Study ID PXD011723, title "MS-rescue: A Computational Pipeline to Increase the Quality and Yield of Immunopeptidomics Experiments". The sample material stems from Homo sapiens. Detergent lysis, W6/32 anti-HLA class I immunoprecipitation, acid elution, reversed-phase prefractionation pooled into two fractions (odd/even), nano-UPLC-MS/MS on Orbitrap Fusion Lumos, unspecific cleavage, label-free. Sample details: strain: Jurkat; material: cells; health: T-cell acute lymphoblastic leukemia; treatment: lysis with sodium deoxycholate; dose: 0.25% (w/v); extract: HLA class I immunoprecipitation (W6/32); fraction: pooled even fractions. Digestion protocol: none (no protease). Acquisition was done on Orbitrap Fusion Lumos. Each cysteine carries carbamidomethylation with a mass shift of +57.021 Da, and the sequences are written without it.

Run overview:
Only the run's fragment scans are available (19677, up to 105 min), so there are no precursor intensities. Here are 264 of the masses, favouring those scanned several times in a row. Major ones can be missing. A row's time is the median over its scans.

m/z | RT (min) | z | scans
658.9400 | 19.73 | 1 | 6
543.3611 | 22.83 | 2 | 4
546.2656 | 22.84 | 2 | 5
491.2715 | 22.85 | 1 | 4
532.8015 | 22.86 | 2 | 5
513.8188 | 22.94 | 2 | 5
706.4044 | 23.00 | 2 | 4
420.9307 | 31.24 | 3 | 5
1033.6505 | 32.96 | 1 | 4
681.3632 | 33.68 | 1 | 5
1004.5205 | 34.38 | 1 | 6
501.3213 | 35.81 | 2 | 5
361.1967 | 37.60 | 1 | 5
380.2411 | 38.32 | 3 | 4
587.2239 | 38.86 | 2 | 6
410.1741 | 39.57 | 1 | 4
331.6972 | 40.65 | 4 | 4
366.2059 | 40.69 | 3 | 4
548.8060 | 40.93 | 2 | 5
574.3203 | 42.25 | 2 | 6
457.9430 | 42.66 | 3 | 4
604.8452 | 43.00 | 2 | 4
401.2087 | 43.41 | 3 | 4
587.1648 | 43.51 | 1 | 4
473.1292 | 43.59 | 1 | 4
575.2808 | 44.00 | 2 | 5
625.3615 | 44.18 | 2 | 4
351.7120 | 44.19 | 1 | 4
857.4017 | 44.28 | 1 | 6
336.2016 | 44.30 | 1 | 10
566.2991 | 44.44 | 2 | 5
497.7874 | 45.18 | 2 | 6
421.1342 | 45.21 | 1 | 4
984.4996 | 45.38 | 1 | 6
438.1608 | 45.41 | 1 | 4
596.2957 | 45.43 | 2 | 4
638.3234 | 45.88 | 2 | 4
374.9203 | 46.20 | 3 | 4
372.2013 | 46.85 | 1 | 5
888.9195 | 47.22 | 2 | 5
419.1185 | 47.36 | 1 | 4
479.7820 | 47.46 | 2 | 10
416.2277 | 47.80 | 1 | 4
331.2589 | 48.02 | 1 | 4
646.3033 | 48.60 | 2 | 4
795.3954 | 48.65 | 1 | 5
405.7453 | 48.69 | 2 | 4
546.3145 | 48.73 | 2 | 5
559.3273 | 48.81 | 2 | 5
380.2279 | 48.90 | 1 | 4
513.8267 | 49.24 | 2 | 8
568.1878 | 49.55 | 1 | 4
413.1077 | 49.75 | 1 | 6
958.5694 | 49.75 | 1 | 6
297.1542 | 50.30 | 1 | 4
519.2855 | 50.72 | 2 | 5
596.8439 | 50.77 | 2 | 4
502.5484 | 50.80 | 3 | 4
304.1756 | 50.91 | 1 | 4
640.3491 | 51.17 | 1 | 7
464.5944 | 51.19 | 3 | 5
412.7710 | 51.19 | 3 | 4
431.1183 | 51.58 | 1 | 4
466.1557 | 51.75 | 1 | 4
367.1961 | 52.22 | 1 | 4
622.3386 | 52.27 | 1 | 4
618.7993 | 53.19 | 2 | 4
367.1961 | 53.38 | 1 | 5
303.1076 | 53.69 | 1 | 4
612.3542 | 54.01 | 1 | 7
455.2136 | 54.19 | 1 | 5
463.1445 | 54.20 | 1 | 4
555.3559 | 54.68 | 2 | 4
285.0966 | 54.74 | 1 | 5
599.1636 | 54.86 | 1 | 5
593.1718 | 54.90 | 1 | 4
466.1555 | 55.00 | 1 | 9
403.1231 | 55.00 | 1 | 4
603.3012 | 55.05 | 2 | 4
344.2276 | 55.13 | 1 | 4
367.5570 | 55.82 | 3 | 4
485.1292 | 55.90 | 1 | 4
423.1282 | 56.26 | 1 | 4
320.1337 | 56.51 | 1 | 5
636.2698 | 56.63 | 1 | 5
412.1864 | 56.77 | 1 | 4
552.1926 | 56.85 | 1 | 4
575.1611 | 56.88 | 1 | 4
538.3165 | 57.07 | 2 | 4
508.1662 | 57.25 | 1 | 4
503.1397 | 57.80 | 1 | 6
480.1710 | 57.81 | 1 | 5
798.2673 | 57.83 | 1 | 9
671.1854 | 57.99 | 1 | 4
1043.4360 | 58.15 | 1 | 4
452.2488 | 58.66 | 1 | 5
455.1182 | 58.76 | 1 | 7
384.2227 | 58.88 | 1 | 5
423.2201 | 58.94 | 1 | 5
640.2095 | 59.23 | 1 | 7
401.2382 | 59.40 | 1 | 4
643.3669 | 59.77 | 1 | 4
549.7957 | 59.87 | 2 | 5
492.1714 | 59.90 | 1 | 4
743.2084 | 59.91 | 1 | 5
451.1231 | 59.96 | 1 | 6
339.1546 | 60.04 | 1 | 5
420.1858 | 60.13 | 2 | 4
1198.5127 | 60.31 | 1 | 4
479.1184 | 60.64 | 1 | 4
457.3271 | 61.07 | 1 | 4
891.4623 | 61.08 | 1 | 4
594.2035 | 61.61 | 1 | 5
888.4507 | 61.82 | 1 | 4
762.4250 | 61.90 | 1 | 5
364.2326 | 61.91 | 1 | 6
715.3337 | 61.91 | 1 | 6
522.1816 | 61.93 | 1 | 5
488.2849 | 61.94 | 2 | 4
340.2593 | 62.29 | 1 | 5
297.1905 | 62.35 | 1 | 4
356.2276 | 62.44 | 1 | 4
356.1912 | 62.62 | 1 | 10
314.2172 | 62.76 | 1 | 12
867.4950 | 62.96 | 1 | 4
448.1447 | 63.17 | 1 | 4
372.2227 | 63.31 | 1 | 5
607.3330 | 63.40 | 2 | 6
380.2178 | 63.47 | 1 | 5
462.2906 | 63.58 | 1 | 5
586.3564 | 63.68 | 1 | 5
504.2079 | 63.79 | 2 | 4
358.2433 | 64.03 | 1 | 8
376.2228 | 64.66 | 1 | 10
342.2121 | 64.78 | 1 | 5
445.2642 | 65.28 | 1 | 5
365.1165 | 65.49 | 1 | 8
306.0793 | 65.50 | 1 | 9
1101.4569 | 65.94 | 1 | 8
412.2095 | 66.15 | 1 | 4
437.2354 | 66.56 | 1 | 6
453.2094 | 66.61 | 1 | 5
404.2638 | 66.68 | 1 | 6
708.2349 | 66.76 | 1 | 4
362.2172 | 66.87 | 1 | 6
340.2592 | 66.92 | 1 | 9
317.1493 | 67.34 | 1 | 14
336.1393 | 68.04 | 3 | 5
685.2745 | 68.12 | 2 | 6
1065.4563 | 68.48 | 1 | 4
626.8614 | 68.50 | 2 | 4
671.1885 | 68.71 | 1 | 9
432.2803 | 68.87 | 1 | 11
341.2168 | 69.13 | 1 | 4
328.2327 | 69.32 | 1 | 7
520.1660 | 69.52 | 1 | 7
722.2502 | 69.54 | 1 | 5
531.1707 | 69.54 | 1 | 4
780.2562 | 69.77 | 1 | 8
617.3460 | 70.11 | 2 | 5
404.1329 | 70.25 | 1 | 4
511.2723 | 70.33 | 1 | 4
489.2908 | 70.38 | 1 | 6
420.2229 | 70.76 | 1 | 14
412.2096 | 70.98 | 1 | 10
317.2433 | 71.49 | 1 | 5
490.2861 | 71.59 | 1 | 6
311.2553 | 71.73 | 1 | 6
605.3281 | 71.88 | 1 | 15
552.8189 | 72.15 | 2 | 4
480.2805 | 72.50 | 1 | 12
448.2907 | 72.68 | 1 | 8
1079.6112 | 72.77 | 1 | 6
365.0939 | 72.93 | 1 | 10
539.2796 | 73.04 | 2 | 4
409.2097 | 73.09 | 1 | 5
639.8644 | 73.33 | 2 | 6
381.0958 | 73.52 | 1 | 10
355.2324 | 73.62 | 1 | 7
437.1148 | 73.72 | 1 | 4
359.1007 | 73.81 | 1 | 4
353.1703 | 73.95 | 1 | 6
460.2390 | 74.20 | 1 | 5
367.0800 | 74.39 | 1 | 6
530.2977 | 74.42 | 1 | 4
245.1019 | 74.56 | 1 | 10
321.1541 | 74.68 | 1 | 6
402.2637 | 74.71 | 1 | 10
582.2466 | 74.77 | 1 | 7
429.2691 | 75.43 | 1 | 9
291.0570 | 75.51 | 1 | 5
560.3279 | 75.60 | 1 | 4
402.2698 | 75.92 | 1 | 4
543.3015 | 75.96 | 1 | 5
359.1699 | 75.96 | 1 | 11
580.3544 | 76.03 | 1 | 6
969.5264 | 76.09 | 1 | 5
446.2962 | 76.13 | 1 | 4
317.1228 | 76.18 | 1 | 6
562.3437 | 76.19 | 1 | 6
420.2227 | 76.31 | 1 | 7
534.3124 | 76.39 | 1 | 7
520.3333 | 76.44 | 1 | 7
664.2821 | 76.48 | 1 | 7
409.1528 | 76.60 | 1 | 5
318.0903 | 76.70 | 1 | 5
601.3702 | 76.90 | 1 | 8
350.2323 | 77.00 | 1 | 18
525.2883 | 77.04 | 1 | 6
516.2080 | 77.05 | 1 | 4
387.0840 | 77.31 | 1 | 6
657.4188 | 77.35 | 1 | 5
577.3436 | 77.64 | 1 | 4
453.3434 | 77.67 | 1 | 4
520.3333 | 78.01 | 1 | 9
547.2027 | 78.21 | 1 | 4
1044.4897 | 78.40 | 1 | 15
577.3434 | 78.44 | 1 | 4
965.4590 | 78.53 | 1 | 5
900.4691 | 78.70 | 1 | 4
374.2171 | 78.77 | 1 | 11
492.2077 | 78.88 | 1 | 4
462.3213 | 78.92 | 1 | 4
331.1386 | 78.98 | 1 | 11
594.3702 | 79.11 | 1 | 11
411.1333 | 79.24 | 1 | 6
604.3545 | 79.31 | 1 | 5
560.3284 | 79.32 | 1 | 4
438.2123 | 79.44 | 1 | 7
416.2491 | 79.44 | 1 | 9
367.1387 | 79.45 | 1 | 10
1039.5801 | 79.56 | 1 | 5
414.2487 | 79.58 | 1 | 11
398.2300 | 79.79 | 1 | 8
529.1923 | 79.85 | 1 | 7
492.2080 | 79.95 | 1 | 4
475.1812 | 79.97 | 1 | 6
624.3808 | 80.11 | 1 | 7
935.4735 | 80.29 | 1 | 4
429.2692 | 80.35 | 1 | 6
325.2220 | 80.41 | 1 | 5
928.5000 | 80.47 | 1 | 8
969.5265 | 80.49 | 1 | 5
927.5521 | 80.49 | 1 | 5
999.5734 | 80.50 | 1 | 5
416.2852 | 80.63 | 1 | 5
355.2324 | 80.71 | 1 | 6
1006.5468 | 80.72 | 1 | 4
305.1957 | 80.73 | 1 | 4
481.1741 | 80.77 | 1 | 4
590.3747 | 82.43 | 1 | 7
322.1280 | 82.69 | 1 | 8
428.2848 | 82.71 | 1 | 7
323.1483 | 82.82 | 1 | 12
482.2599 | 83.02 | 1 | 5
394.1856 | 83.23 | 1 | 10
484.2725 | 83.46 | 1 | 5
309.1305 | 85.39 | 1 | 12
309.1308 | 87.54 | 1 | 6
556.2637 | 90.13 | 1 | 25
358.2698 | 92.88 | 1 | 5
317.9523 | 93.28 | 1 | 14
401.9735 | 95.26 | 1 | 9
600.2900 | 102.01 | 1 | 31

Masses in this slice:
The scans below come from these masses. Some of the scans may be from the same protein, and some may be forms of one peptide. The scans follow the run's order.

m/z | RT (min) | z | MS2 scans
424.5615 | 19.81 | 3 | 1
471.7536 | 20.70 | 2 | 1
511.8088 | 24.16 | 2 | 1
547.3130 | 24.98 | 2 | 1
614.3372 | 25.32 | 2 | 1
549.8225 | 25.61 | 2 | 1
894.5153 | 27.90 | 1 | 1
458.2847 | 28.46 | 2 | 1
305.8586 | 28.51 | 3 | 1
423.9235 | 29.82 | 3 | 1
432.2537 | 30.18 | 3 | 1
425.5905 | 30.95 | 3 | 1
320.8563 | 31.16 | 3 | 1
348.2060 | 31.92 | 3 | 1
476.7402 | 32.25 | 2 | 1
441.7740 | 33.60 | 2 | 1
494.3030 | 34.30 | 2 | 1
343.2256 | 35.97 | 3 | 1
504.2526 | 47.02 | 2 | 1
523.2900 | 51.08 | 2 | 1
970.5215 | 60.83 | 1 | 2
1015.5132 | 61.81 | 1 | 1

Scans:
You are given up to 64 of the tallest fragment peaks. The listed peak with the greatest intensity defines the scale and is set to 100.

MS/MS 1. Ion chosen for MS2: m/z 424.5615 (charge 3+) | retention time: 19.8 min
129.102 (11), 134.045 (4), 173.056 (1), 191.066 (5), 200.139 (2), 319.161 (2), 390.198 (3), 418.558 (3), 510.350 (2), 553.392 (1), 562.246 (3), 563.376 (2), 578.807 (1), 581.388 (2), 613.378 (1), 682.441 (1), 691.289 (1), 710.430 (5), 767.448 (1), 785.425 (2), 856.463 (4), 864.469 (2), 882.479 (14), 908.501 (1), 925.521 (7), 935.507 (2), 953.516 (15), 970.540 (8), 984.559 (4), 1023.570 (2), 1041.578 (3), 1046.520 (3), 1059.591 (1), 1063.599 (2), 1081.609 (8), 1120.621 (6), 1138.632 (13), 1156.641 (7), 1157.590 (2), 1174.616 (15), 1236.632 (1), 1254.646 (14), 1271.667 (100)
Marked peaks:
m/z 134.045: y1 +D
m/z 191.066: y2 +G
m/z 319.161: y3 +K
m/z 390.198: y4 +A
m/z 562.246: y6 +GD
m/z 691.289: y7 +E
m/z 1046.520: y10 +RKA
m/z 1174.616: y11 +K
m/z 510.350: b4
m/z 581.388: b5 +A
m/z 710.430: b6 +E
m/z 767.448: b7 +G
m/z 882.479: b8 +D
m/z 953.516: b9 +A
m/z 1081.609: b10 +K
m/z 1138.632: b11 +G
m/z 173.056: y2-H2O
m/z 1157.590: y11-NH3
m/z 578.807: y11-H2O 2+
m/z 563.376: b5-H2O
m/z 864.469: b8-H2O
m/z 935.507: b9-H2O
m/z 1063.599: b10-H2O
m/z 1120.621: b11-H2O
m/z 553.392: a5
m/z 925.521: a9
m/z 418.558: precursor-H2O 3+
m/z 1271.667: precursor
m/z 200.139: internal KA
Call: PKRKAEGDAKGD - near certain

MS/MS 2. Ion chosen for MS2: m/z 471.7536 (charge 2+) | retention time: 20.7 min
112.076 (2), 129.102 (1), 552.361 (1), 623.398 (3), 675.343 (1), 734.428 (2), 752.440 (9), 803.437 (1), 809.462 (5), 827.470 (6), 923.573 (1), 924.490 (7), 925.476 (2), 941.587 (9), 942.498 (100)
Marked peaks:
m/z 675.343: y6
m/z 803.437: y7 +K
m/z 552.361: b4
m/z 623.398: b5 +A
m/z 752.440: b6 +E
m/z 809.462: b7 +G
m/z 734.428: b6-H2O
m/z 112.076: a1
m/z 942.498: precursor
Call: (ac)-PKRKAEGD - near certain

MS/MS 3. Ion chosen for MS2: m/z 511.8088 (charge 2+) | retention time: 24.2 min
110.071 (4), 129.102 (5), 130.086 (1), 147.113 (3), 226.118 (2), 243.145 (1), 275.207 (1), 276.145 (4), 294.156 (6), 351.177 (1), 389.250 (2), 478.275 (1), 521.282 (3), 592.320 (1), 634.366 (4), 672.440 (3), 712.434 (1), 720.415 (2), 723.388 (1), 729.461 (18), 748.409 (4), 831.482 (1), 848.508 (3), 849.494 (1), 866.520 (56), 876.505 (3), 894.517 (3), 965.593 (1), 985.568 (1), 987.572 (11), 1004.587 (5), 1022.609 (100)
Marked peaks:
m/z 147.113: y1 +K
m/z 275.207: y2 +K
m/z 389.250: y3 +N
m/z 672.440: y6 +GLI
m/z 729.461: y7 +G
m/z 866.520: y8 +H
m/z 965.593: y9 +V
m/z 294.156: b3 +GVH
m/z 351.177: b4 +G
m/z 521.282: b6 +GL
m/z 634.366: b7 +I
m/z 748.409: b8 +N
m/z 876.505: b9 +K
m/z 130.086: y1-NH3
m/z 712.434: y7-NH3
m/z 849.494: y8-NH3
m/z 276.145: b3-H2O
m/z 129.102: a2
m/z 720.415: a8
m/z 848.508: a9
m/z 1022.609: precursor
m/z 243.145: internal NK
m/z 110.071: immonium H
Call: GVHGGLINKK - near certain

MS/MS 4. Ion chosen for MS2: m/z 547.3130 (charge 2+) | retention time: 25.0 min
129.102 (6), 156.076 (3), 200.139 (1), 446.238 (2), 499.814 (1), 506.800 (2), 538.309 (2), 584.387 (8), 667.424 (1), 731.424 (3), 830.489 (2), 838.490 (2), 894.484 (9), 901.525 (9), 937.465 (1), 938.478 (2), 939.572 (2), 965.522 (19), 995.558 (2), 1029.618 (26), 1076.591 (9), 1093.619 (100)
Marked peaks:
m/z 584.387: y5
m/z 731.424: y6 +M(ox)
m/z 894.484: y7 +Y
m/z 965.522: y8 +A
m/z 200.139: b2 +KA
m/z 129.102: y1-H2O
m/z 667.424: y6-CH4SO
m/z 830.489: y7-CH4SO
m/z 901.525: y8-CH4SO
m/z 446.238: b4-CH4SO
m/z 538.309: precursor-H2O 2+
m/z 1093.619: precursor
Call: KAYM(ox)PLRAK - near certain

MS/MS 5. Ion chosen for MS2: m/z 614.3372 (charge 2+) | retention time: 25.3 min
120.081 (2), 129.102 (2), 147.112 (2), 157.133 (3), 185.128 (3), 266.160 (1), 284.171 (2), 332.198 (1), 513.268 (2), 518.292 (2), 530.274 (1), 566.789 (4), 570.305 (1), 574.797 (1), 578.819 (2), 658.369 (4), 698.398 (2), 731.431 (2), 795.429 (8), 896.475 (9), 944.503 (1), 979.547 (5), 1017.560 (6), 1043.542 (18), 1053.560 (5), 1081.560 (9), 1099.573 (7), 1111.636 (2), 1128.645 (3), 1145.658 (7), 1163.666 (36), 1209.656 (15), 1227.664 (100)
Marked peaks:
m/z 147.112: y1 +K
m/z 284.171: y2 +H
m/z 530.274: y4 +M(ox)V
m/z 658.369: y5 +K
m/z 795.429: y6 +H
m/z 896.475: y7 +T
m/z 1043.542: y8 +F
m/z 578.819: y9 2+ +L
m/z 185.128: b2 +AL
m/z 332.198: b3 +F
m/z 570.305: b5 +TH
m/z 698.398: b6 +K
m/z 944.503: b8 +M(ox)V
m/z 1081.560: b9 +H
m/z 129.102: y1-H2O
m/z 266.160: y2-H2O
m/z 731.431: y6-CH4SO
m/z 979.547: y8-CH4SO
m/z 513.268: y8-H2O 2+
m/z 1017.560: b9-CH4SO
m/z 157.133: a2
m/z 1053.560: a9
m/z 1227.664: precursor
m/z 120.081: immonium F
Call: ALFTHKM(ox)VHK - near certain

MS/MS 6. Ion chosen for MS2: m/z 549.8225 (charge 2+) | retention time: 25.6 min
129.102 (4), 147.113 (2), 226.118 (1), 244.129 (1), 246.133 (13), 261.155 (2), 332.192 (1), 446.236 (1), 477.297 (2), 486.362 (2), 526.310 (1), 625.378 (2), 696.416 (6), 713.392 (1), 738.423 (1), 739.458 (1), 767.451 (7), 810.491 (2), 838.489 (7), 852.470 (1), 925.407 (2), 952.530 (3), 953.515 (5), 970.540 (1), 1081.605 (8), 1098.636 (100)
Marked peaks:
m/z 147.113: y1 +K
m/z 261.155: y2 +N
m/z 332.192: y3 +A
m/z 526.310: b5
m/z 625.378: b6 +V
m/z 696.416: b7 +A
m/z 767.451: b8 +A
m/z 838.489: b9 +A
m/z 952.530: b10 +N
m/z 129.102: y1-H2O
m/z 244.129: y2-NH3
m/z 739.458: a8
m/z 810.491: a9
m/z 1098.636: precursor
Call: RIAGQVAAANK - near certain

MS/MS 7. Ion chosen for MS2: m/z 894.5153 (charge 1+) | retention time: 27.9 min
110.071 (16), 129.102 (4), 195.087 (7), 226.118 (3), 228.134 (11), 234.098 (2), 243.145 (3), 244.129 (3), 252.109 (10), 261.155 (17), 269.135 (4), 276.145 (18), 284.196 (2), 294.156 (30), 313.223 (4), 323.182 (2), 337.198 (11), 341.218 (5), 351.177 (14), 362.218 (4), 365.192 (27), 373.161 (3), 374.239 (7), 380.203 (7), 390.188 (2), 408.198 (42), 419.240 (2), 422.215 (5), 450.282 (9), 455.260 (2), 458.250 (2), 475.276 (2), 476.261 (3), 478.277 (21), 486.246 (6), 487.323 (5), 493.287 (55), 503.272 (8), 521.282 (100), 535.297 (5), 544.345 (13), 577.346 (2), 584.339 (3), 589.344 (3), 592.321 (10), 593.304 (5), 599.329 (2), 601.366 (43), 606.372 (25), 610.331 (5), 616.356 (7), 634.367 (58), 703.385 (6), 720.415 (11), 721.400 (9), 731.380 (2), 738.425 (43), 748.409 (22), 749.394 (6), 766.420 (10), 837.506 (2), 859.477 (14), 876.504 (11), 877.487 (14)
Compared with scan 3, this peptide measures about 128.10 Da lighter. Recurring here: scan 3's b3, b4, b6, b7 and b8. Moved by the same mass: that scan's y3 to 261.155 (y2 here), y6 to 544.345 (y5 here), y7 to 601.366 (y6 here), y8 to 738.425 (y7 here).
Marked peaks:
m/z 261.155: y2 +NK
m/z 374.239: y3 +I
m/z 487.323: y4 +L
m/z 544.345: y5 +G
m/z 601.366: y6 +G
m/z 738.425: y7 +H
m/z 294.156: b3 +GVH
m/z 351.177: b4 +G
m/z 408.198: b5 +G
m/z 521.282: b6 +L
m/z 634.367: b7 +I
m/z 748.409: b8 +N
m/z 243.145: y2-H2O
m/z 584.339: y6-NH3
m/z 721.400: y7-NH3
m/z 390.188: b5-H2O
m/z 503.272: b6-H2O
m/z 616.356: b7-H2O
m/z 731.380: b8-NH3
m/z 129.102: a2
m/z 323.182: a4
m/z 380.203: a5
m/z 493.287: a6
m/z 606.372: a7
m/z 720.415: a8
m/z 876.504: precursor-H2O
m/z 877.487: precursor-NH3
m/z 195.087: internal HG
m/z 228.134: internal IN
m/z 252.109: internal HGG
m/z 284.196: internal GLI
m/z 341.218: internal LIN
m/z 365.192: internal HGGL
m/z 110.071: immonium H
Call: GVHGGLINK - likely; or GVHGGILNK - long shot

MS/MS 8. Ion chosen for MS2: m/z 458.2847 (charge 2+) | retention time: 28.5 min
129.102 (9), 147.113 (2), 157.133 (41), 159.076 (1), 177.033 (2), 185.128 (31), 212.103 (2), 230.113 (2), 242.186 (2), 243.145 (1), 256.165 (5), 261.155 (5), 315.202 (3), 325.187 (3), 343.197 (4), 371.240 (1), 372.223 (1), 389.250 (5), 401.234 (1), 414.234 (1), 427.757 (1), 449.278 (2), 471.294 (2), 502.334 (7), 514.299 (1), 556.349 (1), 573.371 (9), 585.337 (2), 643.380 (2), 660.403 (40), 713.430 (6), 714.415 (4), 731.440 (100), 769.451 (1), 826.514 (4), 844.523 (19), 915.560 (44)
Marked peaks:
m/z 147.113: y1 +K
m/z 261.155: y2 +N
m/z 389.250: y3 +K
m/z 502.334: y4 +L
m/z 573.371: y5 +A
m/z 660.403: y6 +S
m/z 731.440: y7 +A
m/z 844.523: y8 +L
m/z 185.128: b2 +AL
m/z 256.165: b3 +A
m/z 343.197: b4 +S
m/z 414.234: b5 +A
m/z 769.451: b8 +LKN
m/z 129.102: y1-H2O
m/z 243.145: y2-H2O
m/z 371.240: y3-H2O
m/z 372.223: y3-NH3
m/z 556.349: y5-NH3
m/z 643.380: y6-NH3
m/z 713.430: y7-H2O
m/z 714.415: y7-NH3
m/z 826.514: y8-H2O
m/z 325.187: b4-H2O
m/z 157.133: a2
m/z 315.202: a4
m/z 449.278: precursor-H2O 2+
m/z 915.560: precursor
m/z 159.076: internal AS
m/z 212.103: internal ASA-H2O
m/z 230.113: internal ASA
m/z 242.186: internal LK
Call: ALASALKNK - near certain

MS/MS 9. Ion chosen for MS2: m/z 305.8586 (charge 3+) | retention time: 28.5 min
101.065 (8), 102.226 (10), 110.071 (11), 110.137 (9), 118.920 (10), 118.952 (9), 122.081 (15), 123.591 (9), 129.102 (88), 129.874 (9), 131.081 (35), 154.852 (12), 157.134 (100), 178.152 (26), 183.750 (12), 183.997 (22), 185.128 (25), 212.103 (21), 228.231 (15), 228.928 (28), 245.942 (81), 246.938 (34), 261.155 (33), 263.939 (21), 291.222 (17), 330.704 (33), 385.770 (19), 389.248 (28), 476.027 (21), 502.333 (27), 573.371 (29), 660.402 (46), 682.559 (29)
Same neutral mass as scan 8, in a different charge state and at about the same time. Recurring here: scan 8's b2, y2, y3, y4, y5 and y6.
Marked peaks:
m/z 261.155: y2 +NK
m/z 131.081: y2 2+
m/z 389.248: y3 +K
m/z 502.333: y4 +L
m/z 573.371: y5 +A
m/z 660.402: y6 +S
m/z 330.704: y6 2+
m/z 185.128: b2 +AL
m/z 129.102: y1-H2O
m/z 157.134: a2
Call: ALASALKNK - near certain

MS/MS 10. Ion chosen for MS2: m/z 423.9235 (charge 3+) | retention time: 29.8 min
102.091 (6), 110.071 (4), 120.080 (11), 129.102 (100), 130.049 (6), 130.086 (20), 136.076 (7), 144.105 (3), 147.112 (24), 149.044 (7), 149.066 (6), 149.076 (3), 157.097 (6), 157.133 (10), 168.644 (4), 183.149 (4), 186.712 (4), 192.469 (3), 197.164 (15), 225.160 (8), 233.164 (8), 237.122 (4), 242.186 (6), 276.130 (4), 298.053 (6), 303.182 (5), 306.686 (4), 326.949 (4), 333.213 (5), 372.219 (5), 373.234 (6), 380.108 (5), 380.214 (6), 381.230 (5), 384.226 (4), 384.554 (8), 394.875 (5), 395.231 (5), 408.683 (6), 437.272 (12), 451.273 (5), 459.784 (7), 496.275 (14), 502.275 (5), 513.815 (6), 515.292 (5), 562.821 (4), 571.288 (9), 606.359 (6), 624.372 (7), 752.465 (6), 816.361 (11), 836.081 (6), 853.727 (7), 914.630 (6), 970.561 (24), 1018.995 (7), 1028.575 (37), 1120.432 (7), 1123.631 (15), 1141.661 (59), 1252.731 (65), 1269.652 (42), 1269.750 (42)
Marked peaks:
m/z 147.112: y1 +K
m/z 333.213: y3 +SV
m/z 496.275: y4 +Y
m/z 624.372: y5 +K
m/z 752.465: y6 +K
m/z 1028.575: y8 +FE
m/z 1141.661: y9 +L
m/z 242.186: b2 +KL
m/z 129.102: y1-H2O
m/z 130.086: y1-NH3
m/z 606.359: y5-H2O
m/z 562.821: y9-NH3 2+
m/z 225.160: b2-NH3
m/z 1269.750: precursor
m/z 120.080: immonium F
m/z 136.076: immonium Y
Call: KLFEKKYSVK - near certain

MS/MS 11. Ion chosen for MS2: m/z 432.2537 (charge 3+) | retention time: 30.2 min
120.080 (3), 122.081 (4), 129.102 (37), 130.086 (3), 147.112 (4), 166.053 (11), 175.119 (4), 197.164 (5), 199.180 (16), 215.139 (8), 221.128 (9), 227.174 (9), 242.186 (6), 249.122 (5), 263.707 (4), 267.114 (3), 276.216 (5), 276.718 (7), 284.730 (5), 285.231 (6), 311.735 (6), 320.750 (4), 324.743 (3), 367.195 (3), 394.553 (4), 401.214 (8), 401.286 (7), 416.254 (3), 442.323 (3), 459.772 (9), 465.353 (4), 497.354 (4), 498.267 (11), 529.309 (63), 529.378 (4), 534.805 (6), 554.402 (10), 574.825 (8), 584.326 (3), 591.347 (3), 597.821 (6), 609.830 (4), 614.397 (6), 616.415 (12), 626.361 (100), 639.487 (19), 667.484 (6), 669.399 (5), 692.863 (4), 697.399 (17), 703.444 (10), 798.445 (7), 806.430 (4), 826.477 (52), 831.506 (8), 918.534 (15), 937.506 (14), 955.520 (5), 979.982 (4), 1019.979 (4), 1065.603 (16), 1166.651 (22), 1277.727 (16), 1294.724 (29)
Marked peaks:
m/z 175.119: y1 +R
m/z 401.286: y3 +LI
m/z 529.378: y4 +K
m/z 616.415: y5 +S
m/z 703.444: y6 +S
m/z 831.506: y7 +Q
m/z 416.254: y7 2+
m/z 918.534: y8 +S
m/z 459.772: y8 2+
m/z 1065.603: y9 +F
m/z 1166.651: y10 +T
m/z 574.825: y10-H2O 2+
m/z 120.080: immonium F
Call: KTFSQSSKLIR - near certain

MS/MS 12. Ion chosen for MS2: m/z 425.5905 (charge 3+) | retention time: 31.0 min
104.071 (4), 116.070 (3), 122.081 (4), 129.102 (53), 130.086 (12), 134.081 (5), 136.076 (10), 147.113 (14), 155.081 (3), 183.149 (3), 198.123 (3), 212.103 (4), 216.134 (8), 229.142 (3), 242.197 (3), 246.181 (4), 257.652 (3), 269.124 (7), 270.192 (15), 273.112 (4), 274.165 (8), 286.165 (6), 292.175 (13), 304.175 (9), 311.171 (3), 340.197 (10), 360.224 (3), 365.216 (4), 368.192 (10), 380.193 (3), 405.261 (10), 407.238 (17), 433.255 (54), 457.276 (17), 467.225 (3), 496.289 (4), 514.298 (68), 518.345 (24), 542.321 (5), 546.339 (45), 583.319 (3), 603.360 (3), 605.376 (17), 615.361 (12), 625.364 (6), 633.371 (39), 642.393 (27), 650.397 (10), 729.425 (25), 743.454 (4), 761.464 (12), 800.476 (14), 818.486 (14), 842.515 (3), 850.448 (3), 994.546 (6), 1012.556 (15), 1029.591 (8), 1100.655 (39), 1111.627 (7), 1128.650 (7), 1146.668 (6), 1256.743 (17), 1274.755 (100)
Marked peaks:
m/z 147.113: y1 +K
m/z 246.181: y2 +V
m/z 360.224: y3 +N
m/z 457.276: y4 +P
m/z 229.142: y4 2+
m/z 514.298: y5 +G
m/z 257.652: y5 2+
m/z 642.393: y6 +K
m/z 729.425: y7 +S
m/z 365.216: y7 2+
m/z 842.515: y8 +L
m/z 270.192: b2 +RI
m/z 433.255: b3 +Y
m/z 546.339: b4 +L
m/z 633.371: b5 +S
m/z 761.464: b6 +K
m/z 818.486: b7 +G
m/z 1029.591: b9 +PN
m/z 1128.650: b10 +V
m/z 129.102: y1-H2O
m/z 130.086: y1-NH3
m/z 625.364: y6-NH3
m/z 615.361: b5-H2O
m/z 743.454: b6-H2O
m/z 800.476: b7-H2O
m/z 1012.556: b9-NH3
m/z 1111.627: b10-NH3
m/z 242.197: a2
m/z 405.261: a3
m/z 518.345: a4
m/z 605.376: a5
m/z 1100.655: a10
m/z 1274.755: precursor
m/z 155.081: internal GP
m/z 198.123: internal SK-H2O
m/z 212.103: internal PN
m/z 216.134: internal SK
m/z 269.124: internal GPN
m/z 311.171: internal PNV
m/z 368.192: internal GPNV
m/z 136.076: immonium Y
Call: RIYLSKGPNVK - near certain

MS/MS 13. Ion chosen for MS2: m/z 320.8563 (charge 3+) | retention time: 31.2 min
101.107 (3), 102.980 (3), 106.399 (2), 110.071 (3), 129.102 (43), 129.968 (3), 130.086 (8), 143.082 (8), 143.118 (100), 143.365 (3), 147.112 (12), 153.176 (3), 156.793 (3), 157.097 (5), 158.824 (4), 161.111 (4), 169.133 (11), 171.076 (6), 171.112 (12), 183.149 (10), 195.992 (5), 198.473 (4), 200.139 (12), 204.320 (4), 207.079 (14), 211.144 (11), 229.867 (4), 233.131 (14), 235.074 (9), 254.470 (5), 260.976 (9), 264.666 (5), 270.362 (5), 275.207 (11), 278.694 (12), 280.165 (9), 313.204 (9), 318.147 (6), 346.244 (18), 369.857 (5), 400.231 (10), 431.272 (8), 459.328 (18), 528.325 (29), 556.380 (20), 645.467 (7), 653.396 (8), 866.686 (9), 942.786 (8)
Marked peaks:
m/z 147.112: y1 +K
m/z 275.207: y2 +K
m/z 346.244: y3 +A
m/z 459.328: y4 +L
m/z 556.380: y5 +P
m/z 278.694: y5 2+
m/z 171.112: b2 +GI
m/z 318.147: b3 +M(ox)
m/z 129.102: y1-H2O
m/z 130.086: y1-NH3
m/z 313.204: y6-H2O 2+
m/z 143.118: a2
m/z 183.149: internal PL-CO
m/z 200.139: internal AK
m/z 207.079: internal M(ox)S-CO
m/z 211.144: internal PL
m/z 235.074: internal M(ox)S
m/z 101.107: immonium K
Call: GIM(ox)SPLAKK - near certain

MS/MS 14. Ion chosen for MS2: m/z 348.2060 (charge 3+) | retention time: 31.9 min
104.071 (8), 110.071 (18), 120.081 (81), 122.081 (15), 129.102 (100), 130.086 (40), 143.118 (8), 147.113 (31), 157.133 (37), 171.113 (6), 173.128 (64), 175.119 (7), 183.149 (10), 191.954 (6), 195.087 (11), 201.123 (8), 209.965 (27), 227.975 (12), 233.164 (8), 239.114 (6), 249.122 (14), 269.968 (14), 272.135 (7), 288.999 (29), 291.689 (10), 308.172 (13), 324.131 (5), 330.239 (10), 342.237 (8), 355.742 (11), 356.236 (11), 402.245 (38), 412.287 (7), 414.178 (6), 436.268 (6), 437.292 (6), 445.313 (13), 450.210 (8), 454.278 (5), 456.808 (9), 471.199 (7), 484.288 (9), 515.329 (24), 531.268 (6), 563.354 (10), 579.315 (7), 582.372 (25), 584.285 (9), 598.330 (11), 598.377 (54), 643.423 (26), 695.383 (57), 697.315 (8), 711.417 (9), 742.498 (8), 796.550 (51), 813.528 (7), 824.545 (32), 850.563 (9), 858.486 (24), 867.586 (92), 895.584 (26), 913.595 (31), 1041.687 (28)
Marked peaks:
m/z 147.113: y1 +K
m/z 445.313: y4 +GLK
m/z 582.372: y5 +H
m/z 291.689: y5 2+
m/z 711.417: y6 +E
m/z 858.486: y7 +F
m/z 129.102: y1-H2O
m/z 130.086: y1-NH3
m/z 157.133: a2
m/z 308.172: internal HGL
m/z 324.131: internal EHG
m/z 414.178: internal FEH
m/z 436.268: internal HGLK
m/z 471.199: internal FEHG
m/z 110.071: immonium H
m/z 120.081: immonium F
Call: ALFEHGLKK - near certain

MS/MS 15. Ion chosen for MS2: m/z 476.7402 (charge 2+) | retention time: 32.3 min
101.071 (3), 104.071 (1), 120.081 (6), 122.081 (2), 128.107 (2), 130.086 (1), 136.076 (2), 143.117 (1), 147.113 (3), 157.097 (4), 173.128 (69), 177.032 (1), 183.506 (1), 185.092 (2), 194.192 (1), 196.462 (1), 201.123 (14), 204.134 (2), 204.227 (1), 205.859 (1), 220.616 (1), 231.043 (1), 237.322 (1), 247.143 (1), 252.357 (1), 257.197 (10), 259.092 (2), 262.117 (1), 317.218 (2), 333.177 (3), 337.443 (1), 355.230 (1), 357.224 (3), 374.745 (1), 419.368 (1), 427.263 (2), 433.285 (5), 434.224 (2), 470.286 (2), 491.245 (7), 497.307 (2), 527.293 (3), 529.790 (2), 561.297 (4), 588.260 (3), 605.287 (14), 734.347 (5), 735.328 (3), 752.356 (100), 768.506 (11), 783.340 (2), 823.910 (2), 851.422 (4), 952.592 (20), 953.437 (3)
Marked peaks:
m/z 333.177: y4
m/z 491.245: y6 +SA
m/z 605.287: y8 +GG
m/z 752.356: y9 +F
m/z 851.422: y10 +V
m/z 201.123: b2 +TV
m/z 734.347: b9
m/z 173.128: a2
m/z 247.143: internal VF
m/z 262.117: internal FGG
m/z 120.081: immonium F
Call: TVFGGSAGGSI - near certain

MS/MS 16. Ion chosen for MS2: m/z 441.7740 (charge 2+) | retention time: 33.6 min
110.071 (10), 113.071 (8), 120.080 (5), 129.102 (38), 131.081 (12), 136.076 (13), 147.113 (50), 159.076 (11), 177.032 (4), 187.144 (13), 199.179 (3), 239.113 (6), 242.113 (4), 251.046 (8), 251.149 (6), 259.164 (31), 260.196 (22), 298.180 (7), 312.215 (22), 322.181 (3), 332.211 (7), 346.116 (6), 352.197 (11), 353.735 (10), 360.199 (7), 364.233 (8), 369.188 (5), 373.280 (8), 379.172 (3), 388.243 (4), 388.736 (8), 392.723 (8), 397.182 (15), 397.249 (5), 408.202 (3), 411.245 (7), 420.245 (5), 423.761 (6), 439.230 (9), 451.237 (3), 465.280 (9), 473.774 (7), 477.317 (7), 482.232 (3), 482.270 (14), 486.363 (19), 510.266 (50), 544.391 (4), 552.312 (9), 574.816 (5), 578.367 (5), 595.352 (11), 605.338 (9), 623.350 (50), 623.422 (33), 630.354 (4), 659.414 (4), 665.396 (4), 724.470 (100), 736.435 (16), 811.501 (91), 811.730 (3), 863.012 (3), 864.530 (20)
Marked peaks:
m/z 147.113: y1 +K
m/z 260.196: y2 +L
m/z 373.280: y3 +I
m/z 486.363: y4 +L
m/z 623.422: y5 +H
m/z 312.215: y5 2+
m/z 724.470: y6 +T
m/z 811.501: y7 +S
m/z 159.076: b2 +AS
m/z 397.182: b4 +TH
m/z 510.266: b5 +L
m/z 623.350: b6 +I
m/z 736.435: b7 +L
m/z 129.102: y1-H2O
m/z 353.735: y6-H2O 2+
m/z 397.249: y7-H2O 2+
m/z 242.113: b3-H2O
m/z 379.172: b4-H2O
m/z 605.338: b6-H2O
m/z 131.081: a2
m/z 369.188: a4
m/z 482.270: a5
m/z 595.352: a6
m/z 239.113: internal TH
m/z 251.149: internal HL
m/z 352.197: internal THL
m/z 364.233: internal HLI
m/z 439.230: internal STHL
m/z 465.280: internal THLI
m/z 477.317: internal HLIL
m/z 110.071: immonium H
Call: ASTHLILK - near certain

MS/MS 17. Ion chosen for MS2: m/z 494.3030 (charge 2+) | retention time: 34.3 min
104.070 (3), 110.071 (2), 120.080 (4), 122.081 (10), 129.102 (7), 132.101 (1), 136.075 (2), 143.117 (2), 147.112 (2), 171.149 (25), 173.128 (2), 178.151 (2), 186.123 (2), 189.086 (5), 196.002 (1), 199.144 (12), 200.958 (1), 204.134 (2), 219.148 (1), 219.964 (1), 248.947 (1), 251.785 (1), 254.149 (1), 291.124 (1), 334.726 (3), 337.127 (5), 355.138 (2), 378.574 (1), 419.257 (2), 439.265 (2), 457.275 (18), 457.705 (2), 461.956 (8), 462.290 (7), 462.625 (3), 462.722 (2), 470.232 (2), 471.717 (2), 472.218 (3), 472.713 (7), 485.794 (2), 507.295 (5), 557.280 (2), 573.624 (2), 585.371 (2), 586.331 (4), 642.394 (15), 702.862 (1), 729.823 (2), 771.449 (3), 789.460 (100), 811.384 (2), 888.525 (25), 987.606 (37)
Marked peaks:
m/z 147.112: y1 +K
m/z 204.134: y2 +G
m/z 457.275: y5 +PGV
m/z 585.371: y6 +K
m/z 642.394: y7 +G
m/z 789.460: y8 +F
m/z 888.525: y9 +V
m/z 199.144: b2 +VV
m/z 129.102: y1-H2O
m/z 186.123: y2-H2O
m/z 171.149: a2
m/z 485.794: precursor-NH3 2+
m/z 254.149: internal PGV
m/z 120.080: immonium F
Call: VVFGKPGVGK - near certain

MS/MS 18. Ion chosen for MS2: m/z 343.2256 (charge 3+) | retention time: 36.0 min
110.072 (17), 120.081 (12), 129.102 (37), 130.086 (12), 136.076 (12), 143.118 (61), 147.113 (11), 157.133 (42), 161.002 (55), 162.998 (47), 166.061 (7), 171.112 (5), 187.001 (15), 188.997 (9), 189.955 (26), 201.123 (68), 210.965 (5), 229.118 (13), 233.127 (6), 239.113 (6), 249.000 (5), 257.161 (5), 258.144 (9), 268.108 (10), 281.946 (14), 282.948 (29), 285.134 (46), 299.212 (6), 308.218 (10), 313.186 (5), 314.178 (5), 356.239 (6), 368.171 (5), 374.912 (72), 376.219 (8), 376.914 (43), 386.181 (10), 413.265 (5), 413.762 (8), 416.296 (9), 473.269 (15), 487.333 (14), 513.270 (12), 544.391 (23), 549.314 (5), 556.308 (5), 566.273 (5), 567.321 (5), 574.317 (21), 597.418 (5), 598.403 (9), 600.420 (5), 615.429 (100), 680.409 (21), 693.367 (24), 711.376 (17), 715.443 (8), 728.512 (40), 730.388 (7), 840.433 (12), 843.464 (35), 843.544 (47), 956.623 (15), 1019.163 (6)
Marked peaks:
m/z 147.113: y1 +K
m/z 416.296: y3 +RL
m/z 544.391: y4 +K
m/z 615.429: y5 +A
m/z 308.218: y5 2+
m/z 728.512: y6 +I
m/z 843.544: y7 +D
m/z 956.623: y8 +L
m/z 129.102: y1-H2O
m/z 130.086: y1-NH3
m/z 598.403: y5-NH3
m/z 413.265: y7-H2O 2+
m/z 413.762: y7-NH3 2+
m/z 157.133: a2
m/z 356.239: internal AKR
Call: ALDIAKRLK - near certain

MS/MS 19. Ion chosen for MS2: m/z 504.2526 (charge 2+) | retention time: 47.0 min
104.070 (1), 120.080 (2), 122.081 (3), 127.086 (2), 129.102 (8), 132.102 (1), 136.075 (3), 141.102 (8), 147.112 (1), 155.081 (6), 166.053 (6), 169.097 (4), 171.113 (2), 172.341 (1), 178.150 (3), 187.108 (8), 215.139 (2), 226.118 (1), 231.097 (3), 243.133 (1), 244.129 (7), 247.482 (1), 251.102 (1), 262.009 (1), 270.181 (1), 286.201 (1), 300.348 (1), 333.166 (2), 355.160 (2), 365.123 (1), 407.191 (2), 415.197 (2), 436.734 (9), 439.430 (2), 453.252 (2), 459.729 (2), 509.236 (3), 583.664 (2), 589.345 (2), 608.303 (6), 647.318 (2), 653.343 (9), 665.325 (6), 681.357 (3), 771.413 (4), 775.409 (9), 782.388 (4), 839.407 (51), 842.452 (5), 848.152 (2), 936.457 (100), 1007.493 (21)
Marked peaks:
m/z 166.053: y1 +M(ox)
m/z 653.343: y5
m/z 782.388: y6 +E
m/z 839.407: y7 +G
m/z 936.457: y8 +P
m/z 169.097: b2 +AP
m/z 226.118: b3 +G
m/z 355.160: b4 +E
m/z 842.452: b8
m/z 215.139: y2-CH4SO
m/z 589.345: y5-CH4SO
m/z 775.409: y7-CH4SO
m/z 459.729: y8-H2O 2+
m/z 141.102: a2
m/z 1007.493: precursor
m/z 127.086: internal PG-CO
m/z 155.081: internal PG
m/z 120.080: immonium F
Call: APGEFRAIM(ox) - near certain

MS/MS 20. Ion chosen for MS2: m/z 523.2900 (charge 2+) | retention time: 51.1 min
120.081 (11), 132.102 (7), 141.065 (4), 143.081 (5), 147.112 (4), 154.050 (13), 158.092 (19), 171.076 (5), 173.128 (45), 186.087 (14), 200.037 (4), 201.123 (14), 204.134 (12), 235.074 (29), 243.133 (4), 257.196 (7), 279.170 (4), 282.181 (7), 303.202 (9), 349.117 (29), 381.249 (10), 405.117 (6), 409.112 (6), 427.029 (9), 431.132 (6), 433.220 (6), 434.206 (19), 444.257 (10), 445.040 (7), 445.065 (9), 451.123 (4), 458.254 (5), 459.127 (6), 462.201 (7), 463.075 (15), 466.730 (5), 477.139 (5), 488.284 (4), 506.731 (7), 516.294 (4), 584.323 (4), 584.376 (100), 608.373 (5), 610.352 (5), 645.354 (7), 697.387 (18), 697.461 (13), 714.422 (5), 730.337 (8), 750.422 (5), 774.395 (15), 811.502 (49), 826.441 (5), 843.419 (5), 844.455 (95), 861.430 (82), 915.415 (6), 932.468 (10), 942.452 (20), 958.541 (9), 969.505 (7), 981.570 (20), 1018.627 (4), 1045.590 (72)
Marked peaks:
m/z 147.112: y1 +K
m/z 204.134: y2 +G
m/z 303.202: y3 +V
m/z 584.376: y6 +PAL
m/z 697.461: y7 +I
m/z 811.502: y8 +N
m/z 958.541: y9 +M(ox)
m/z 235.074: b2 +SM(ox)
m/z 349.117: b3 +N
m/z 462.201: b4 +I
m/z 171.076: b2-CH4SO
m/z 434.206: a4
m/z 282.181: internal IPA
m/z 381.249: internal PALV
Call: SM(ox)NIPALVGK - near certain

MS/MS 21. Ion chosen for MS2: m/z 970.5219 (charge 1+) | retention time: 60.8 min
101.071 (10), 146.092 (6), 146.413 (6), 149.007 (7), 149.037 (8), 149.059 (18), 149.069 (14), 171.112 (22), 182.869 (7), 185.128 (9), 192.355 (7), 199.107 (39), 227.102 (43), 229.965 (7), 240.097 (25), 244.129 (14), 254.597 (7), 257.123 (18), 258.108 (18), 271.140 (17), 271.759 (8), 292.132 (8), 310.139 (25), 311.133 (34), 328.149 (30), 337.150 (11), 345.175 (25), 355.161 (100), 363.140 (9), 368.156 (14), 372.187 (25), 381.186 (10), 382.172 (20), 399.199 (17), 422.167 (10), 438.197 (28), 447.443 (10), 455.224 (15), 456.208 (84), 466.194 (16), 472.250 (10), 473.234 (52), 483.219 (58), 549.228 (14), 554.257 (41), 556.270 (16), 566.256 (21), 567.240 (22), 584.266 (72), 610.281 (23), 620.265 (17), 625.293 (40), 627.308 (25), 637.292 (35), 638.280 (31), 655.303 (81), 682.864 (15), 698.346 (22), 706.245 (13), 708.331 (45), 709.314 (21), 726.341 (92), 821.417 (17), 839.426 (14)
Marked peaks:
m/z 199.107: b2 +TP
m/z 328.149: b3 +E
m/z 456.208: b4 +Q
m/z 584.266: b5 +Q
m/z 655.303: b6 +A
m/z 726.341: b7 +A
m/z 839.426: b8 +I
m/z 438.197: b4-H2O
m/z 566.256: b5-H2O
m/z 567.240: b5-NH3
m/z 637.292: b6-H2O
m/z 638.280: b6-NH3
m/z 708.331: b7-H2O
m/z 709.314: b7-NH3
m/z 821.417: b8-H2O
m/z 171.112: a2
m/z 556.270: a5
m/z 627.308: a6
m/z 698.346: a7
m/z 185.128: internal AI
m/z 227.102: internal PE
m/z 240.097: internal EQ-H2O
m/z 257.123: internal QQ
m/z 258.108: internal EQ
m/z 271.140: internal QAA
m/z 337.150: internal PEQ-H2O
m/z 355.161: internal PEQ
m/z 399.199: internal QQAA
m/z 483.219: internal PEQQ
m/z 554.257: internal PEQQA
m/z 625.293: internal PEQQAA
m/z 101.071: immonium Q
Call: TPEQQAAIL - near certain

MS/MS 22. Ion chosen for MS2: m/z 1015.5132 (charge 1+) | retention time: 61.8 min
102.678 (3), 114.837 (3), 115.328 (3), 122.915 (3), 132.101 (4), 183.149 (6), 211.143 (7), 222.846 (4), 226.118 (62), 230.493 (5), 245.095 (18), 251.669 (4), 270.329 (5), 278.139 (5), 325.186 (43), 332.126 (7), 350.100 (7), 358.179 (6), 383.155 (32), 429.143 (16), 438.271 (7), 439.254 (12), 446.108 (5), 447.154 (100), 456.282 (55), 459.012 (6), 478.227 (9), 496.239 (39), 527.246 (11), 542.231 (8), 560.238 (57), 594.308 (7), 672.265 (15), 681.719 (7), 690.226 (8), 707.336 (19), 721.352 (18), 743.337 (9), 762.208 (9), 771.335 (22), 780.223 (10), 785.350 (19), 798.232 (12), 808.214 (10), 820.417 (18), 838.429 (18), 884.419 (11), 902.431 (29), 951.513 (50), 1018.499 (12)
Marked peaks:
m/z 132.101: y1 +L
m/z 456.282: y4 +PQV
m/z 902.431: y8
m/z 211.143: b2 +IP
m/z 358.179: b3 +M(ox)
m/z 560.238: b5 +SD
m/z 785.350: b7 +PQ
m/z 884.419: b8 +V
m/z 438.271: y4-H2O
m/z 439.254: y4-NH3
m/z 838.429: y8-CH4SO
m/z 496.239: b5-CH4SO
m/z 542.231: b5-H2O
m/z 721.352: b7-CH4SO
m/z 820.417: b8-CH4SO
m/z 183.149: a2
m/z 951.513: precursor-CH4SO
m/z 325.186: internal PQV
m/z 332.126: internal PM(ox)S
m/z 350.100: internal M(ox)SD
m/z 447.154: internal PM(ox)SD
m/z 672.265: internal PM(ox)SDPQ
Call: IPM(ox)SDPQVL - near certain

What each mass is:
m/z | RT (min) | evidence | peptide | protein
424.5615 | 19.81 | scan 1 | PKRKAEGDAKGD | HMGN2
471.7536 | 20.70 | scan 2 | (ac)-PKRKAEGD | HMGN2
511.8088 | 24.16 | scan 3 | GVHGGLINKK | PFN1
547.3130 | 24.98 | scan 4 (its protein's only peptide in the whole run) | KAYM(ox)PLRAK | PHF19 (rests on one peptide)
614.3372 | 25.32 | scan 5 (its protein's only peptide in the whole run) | ALFTHKM(ox)VHK | ZFY (or a close relative) (rests on one peptide)
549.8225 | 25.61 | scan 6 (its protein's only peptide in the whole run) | RIAGQVAAANK | RPS19 (rests on one peptide)
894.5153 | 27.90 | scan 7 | GVHGGLINK (I or L uncertain) | PFN1 (or a close relative)
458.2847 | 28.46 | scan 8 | ALASALKNK | GNL3L
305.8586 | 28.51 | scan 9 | ALASALKNK | GNL3L
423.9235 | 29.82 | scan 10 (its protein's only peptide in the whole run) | KLFEKKYSVK | TAF1B (rests on one peptide)
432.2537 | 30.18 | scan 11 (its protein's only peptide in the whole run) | KTFSQSSKLIR | ZNF397 (rests on one peptide)
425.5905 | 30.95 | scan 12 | RIYLSKGPNVK | TCAF1
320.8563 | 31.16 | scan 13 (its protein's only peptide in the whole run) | GIM(ox)SPLAKK | ARID5B (or a close relative) (rests on one peptide)
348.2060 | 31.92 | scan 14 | ALFEHGLKK | SGSM3
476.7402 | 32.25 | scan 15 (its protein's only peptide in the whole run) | TVFGGSAGGSI | CES3 (rests on one peptide)
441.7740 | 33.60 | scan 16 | ASTHLILK | TOPBP1
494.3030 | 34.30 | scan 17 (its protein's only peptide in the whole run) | VVFGKPGVGK | AK9 (rests on one peptide)
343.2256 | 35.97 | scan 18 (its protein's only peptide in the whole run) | ALDIAKRLK | ASAP1 (rests on one peptide)
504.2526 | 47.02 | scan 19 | APGEFRAIM(ox) | ADAR
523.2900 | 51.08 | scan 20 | SM(ox)NIPALVGK | SPTLC2 (or a close relative)
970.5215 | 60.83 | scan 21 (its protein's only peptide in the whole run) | TPEQQAAIL | IRF9 (rests on one peptide)
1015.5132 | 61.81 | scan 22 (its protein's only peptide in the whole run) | IPM(ox)SDPQVL | FGD3 (rests on one peptide)

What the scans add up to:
- Scans 1 and 2: 2 peptides of Non-histone chromosomal protein HMG-17 (HMGN2, P05204). These scans cover residues 2-13 of its 90 residues.
- Scans 3 and 7: 2 peptides of Profilin-1 (PFN1, P07737). These scans cover residues 118-127 of its 140 residues. 1 of the peptides could also come from a close relative.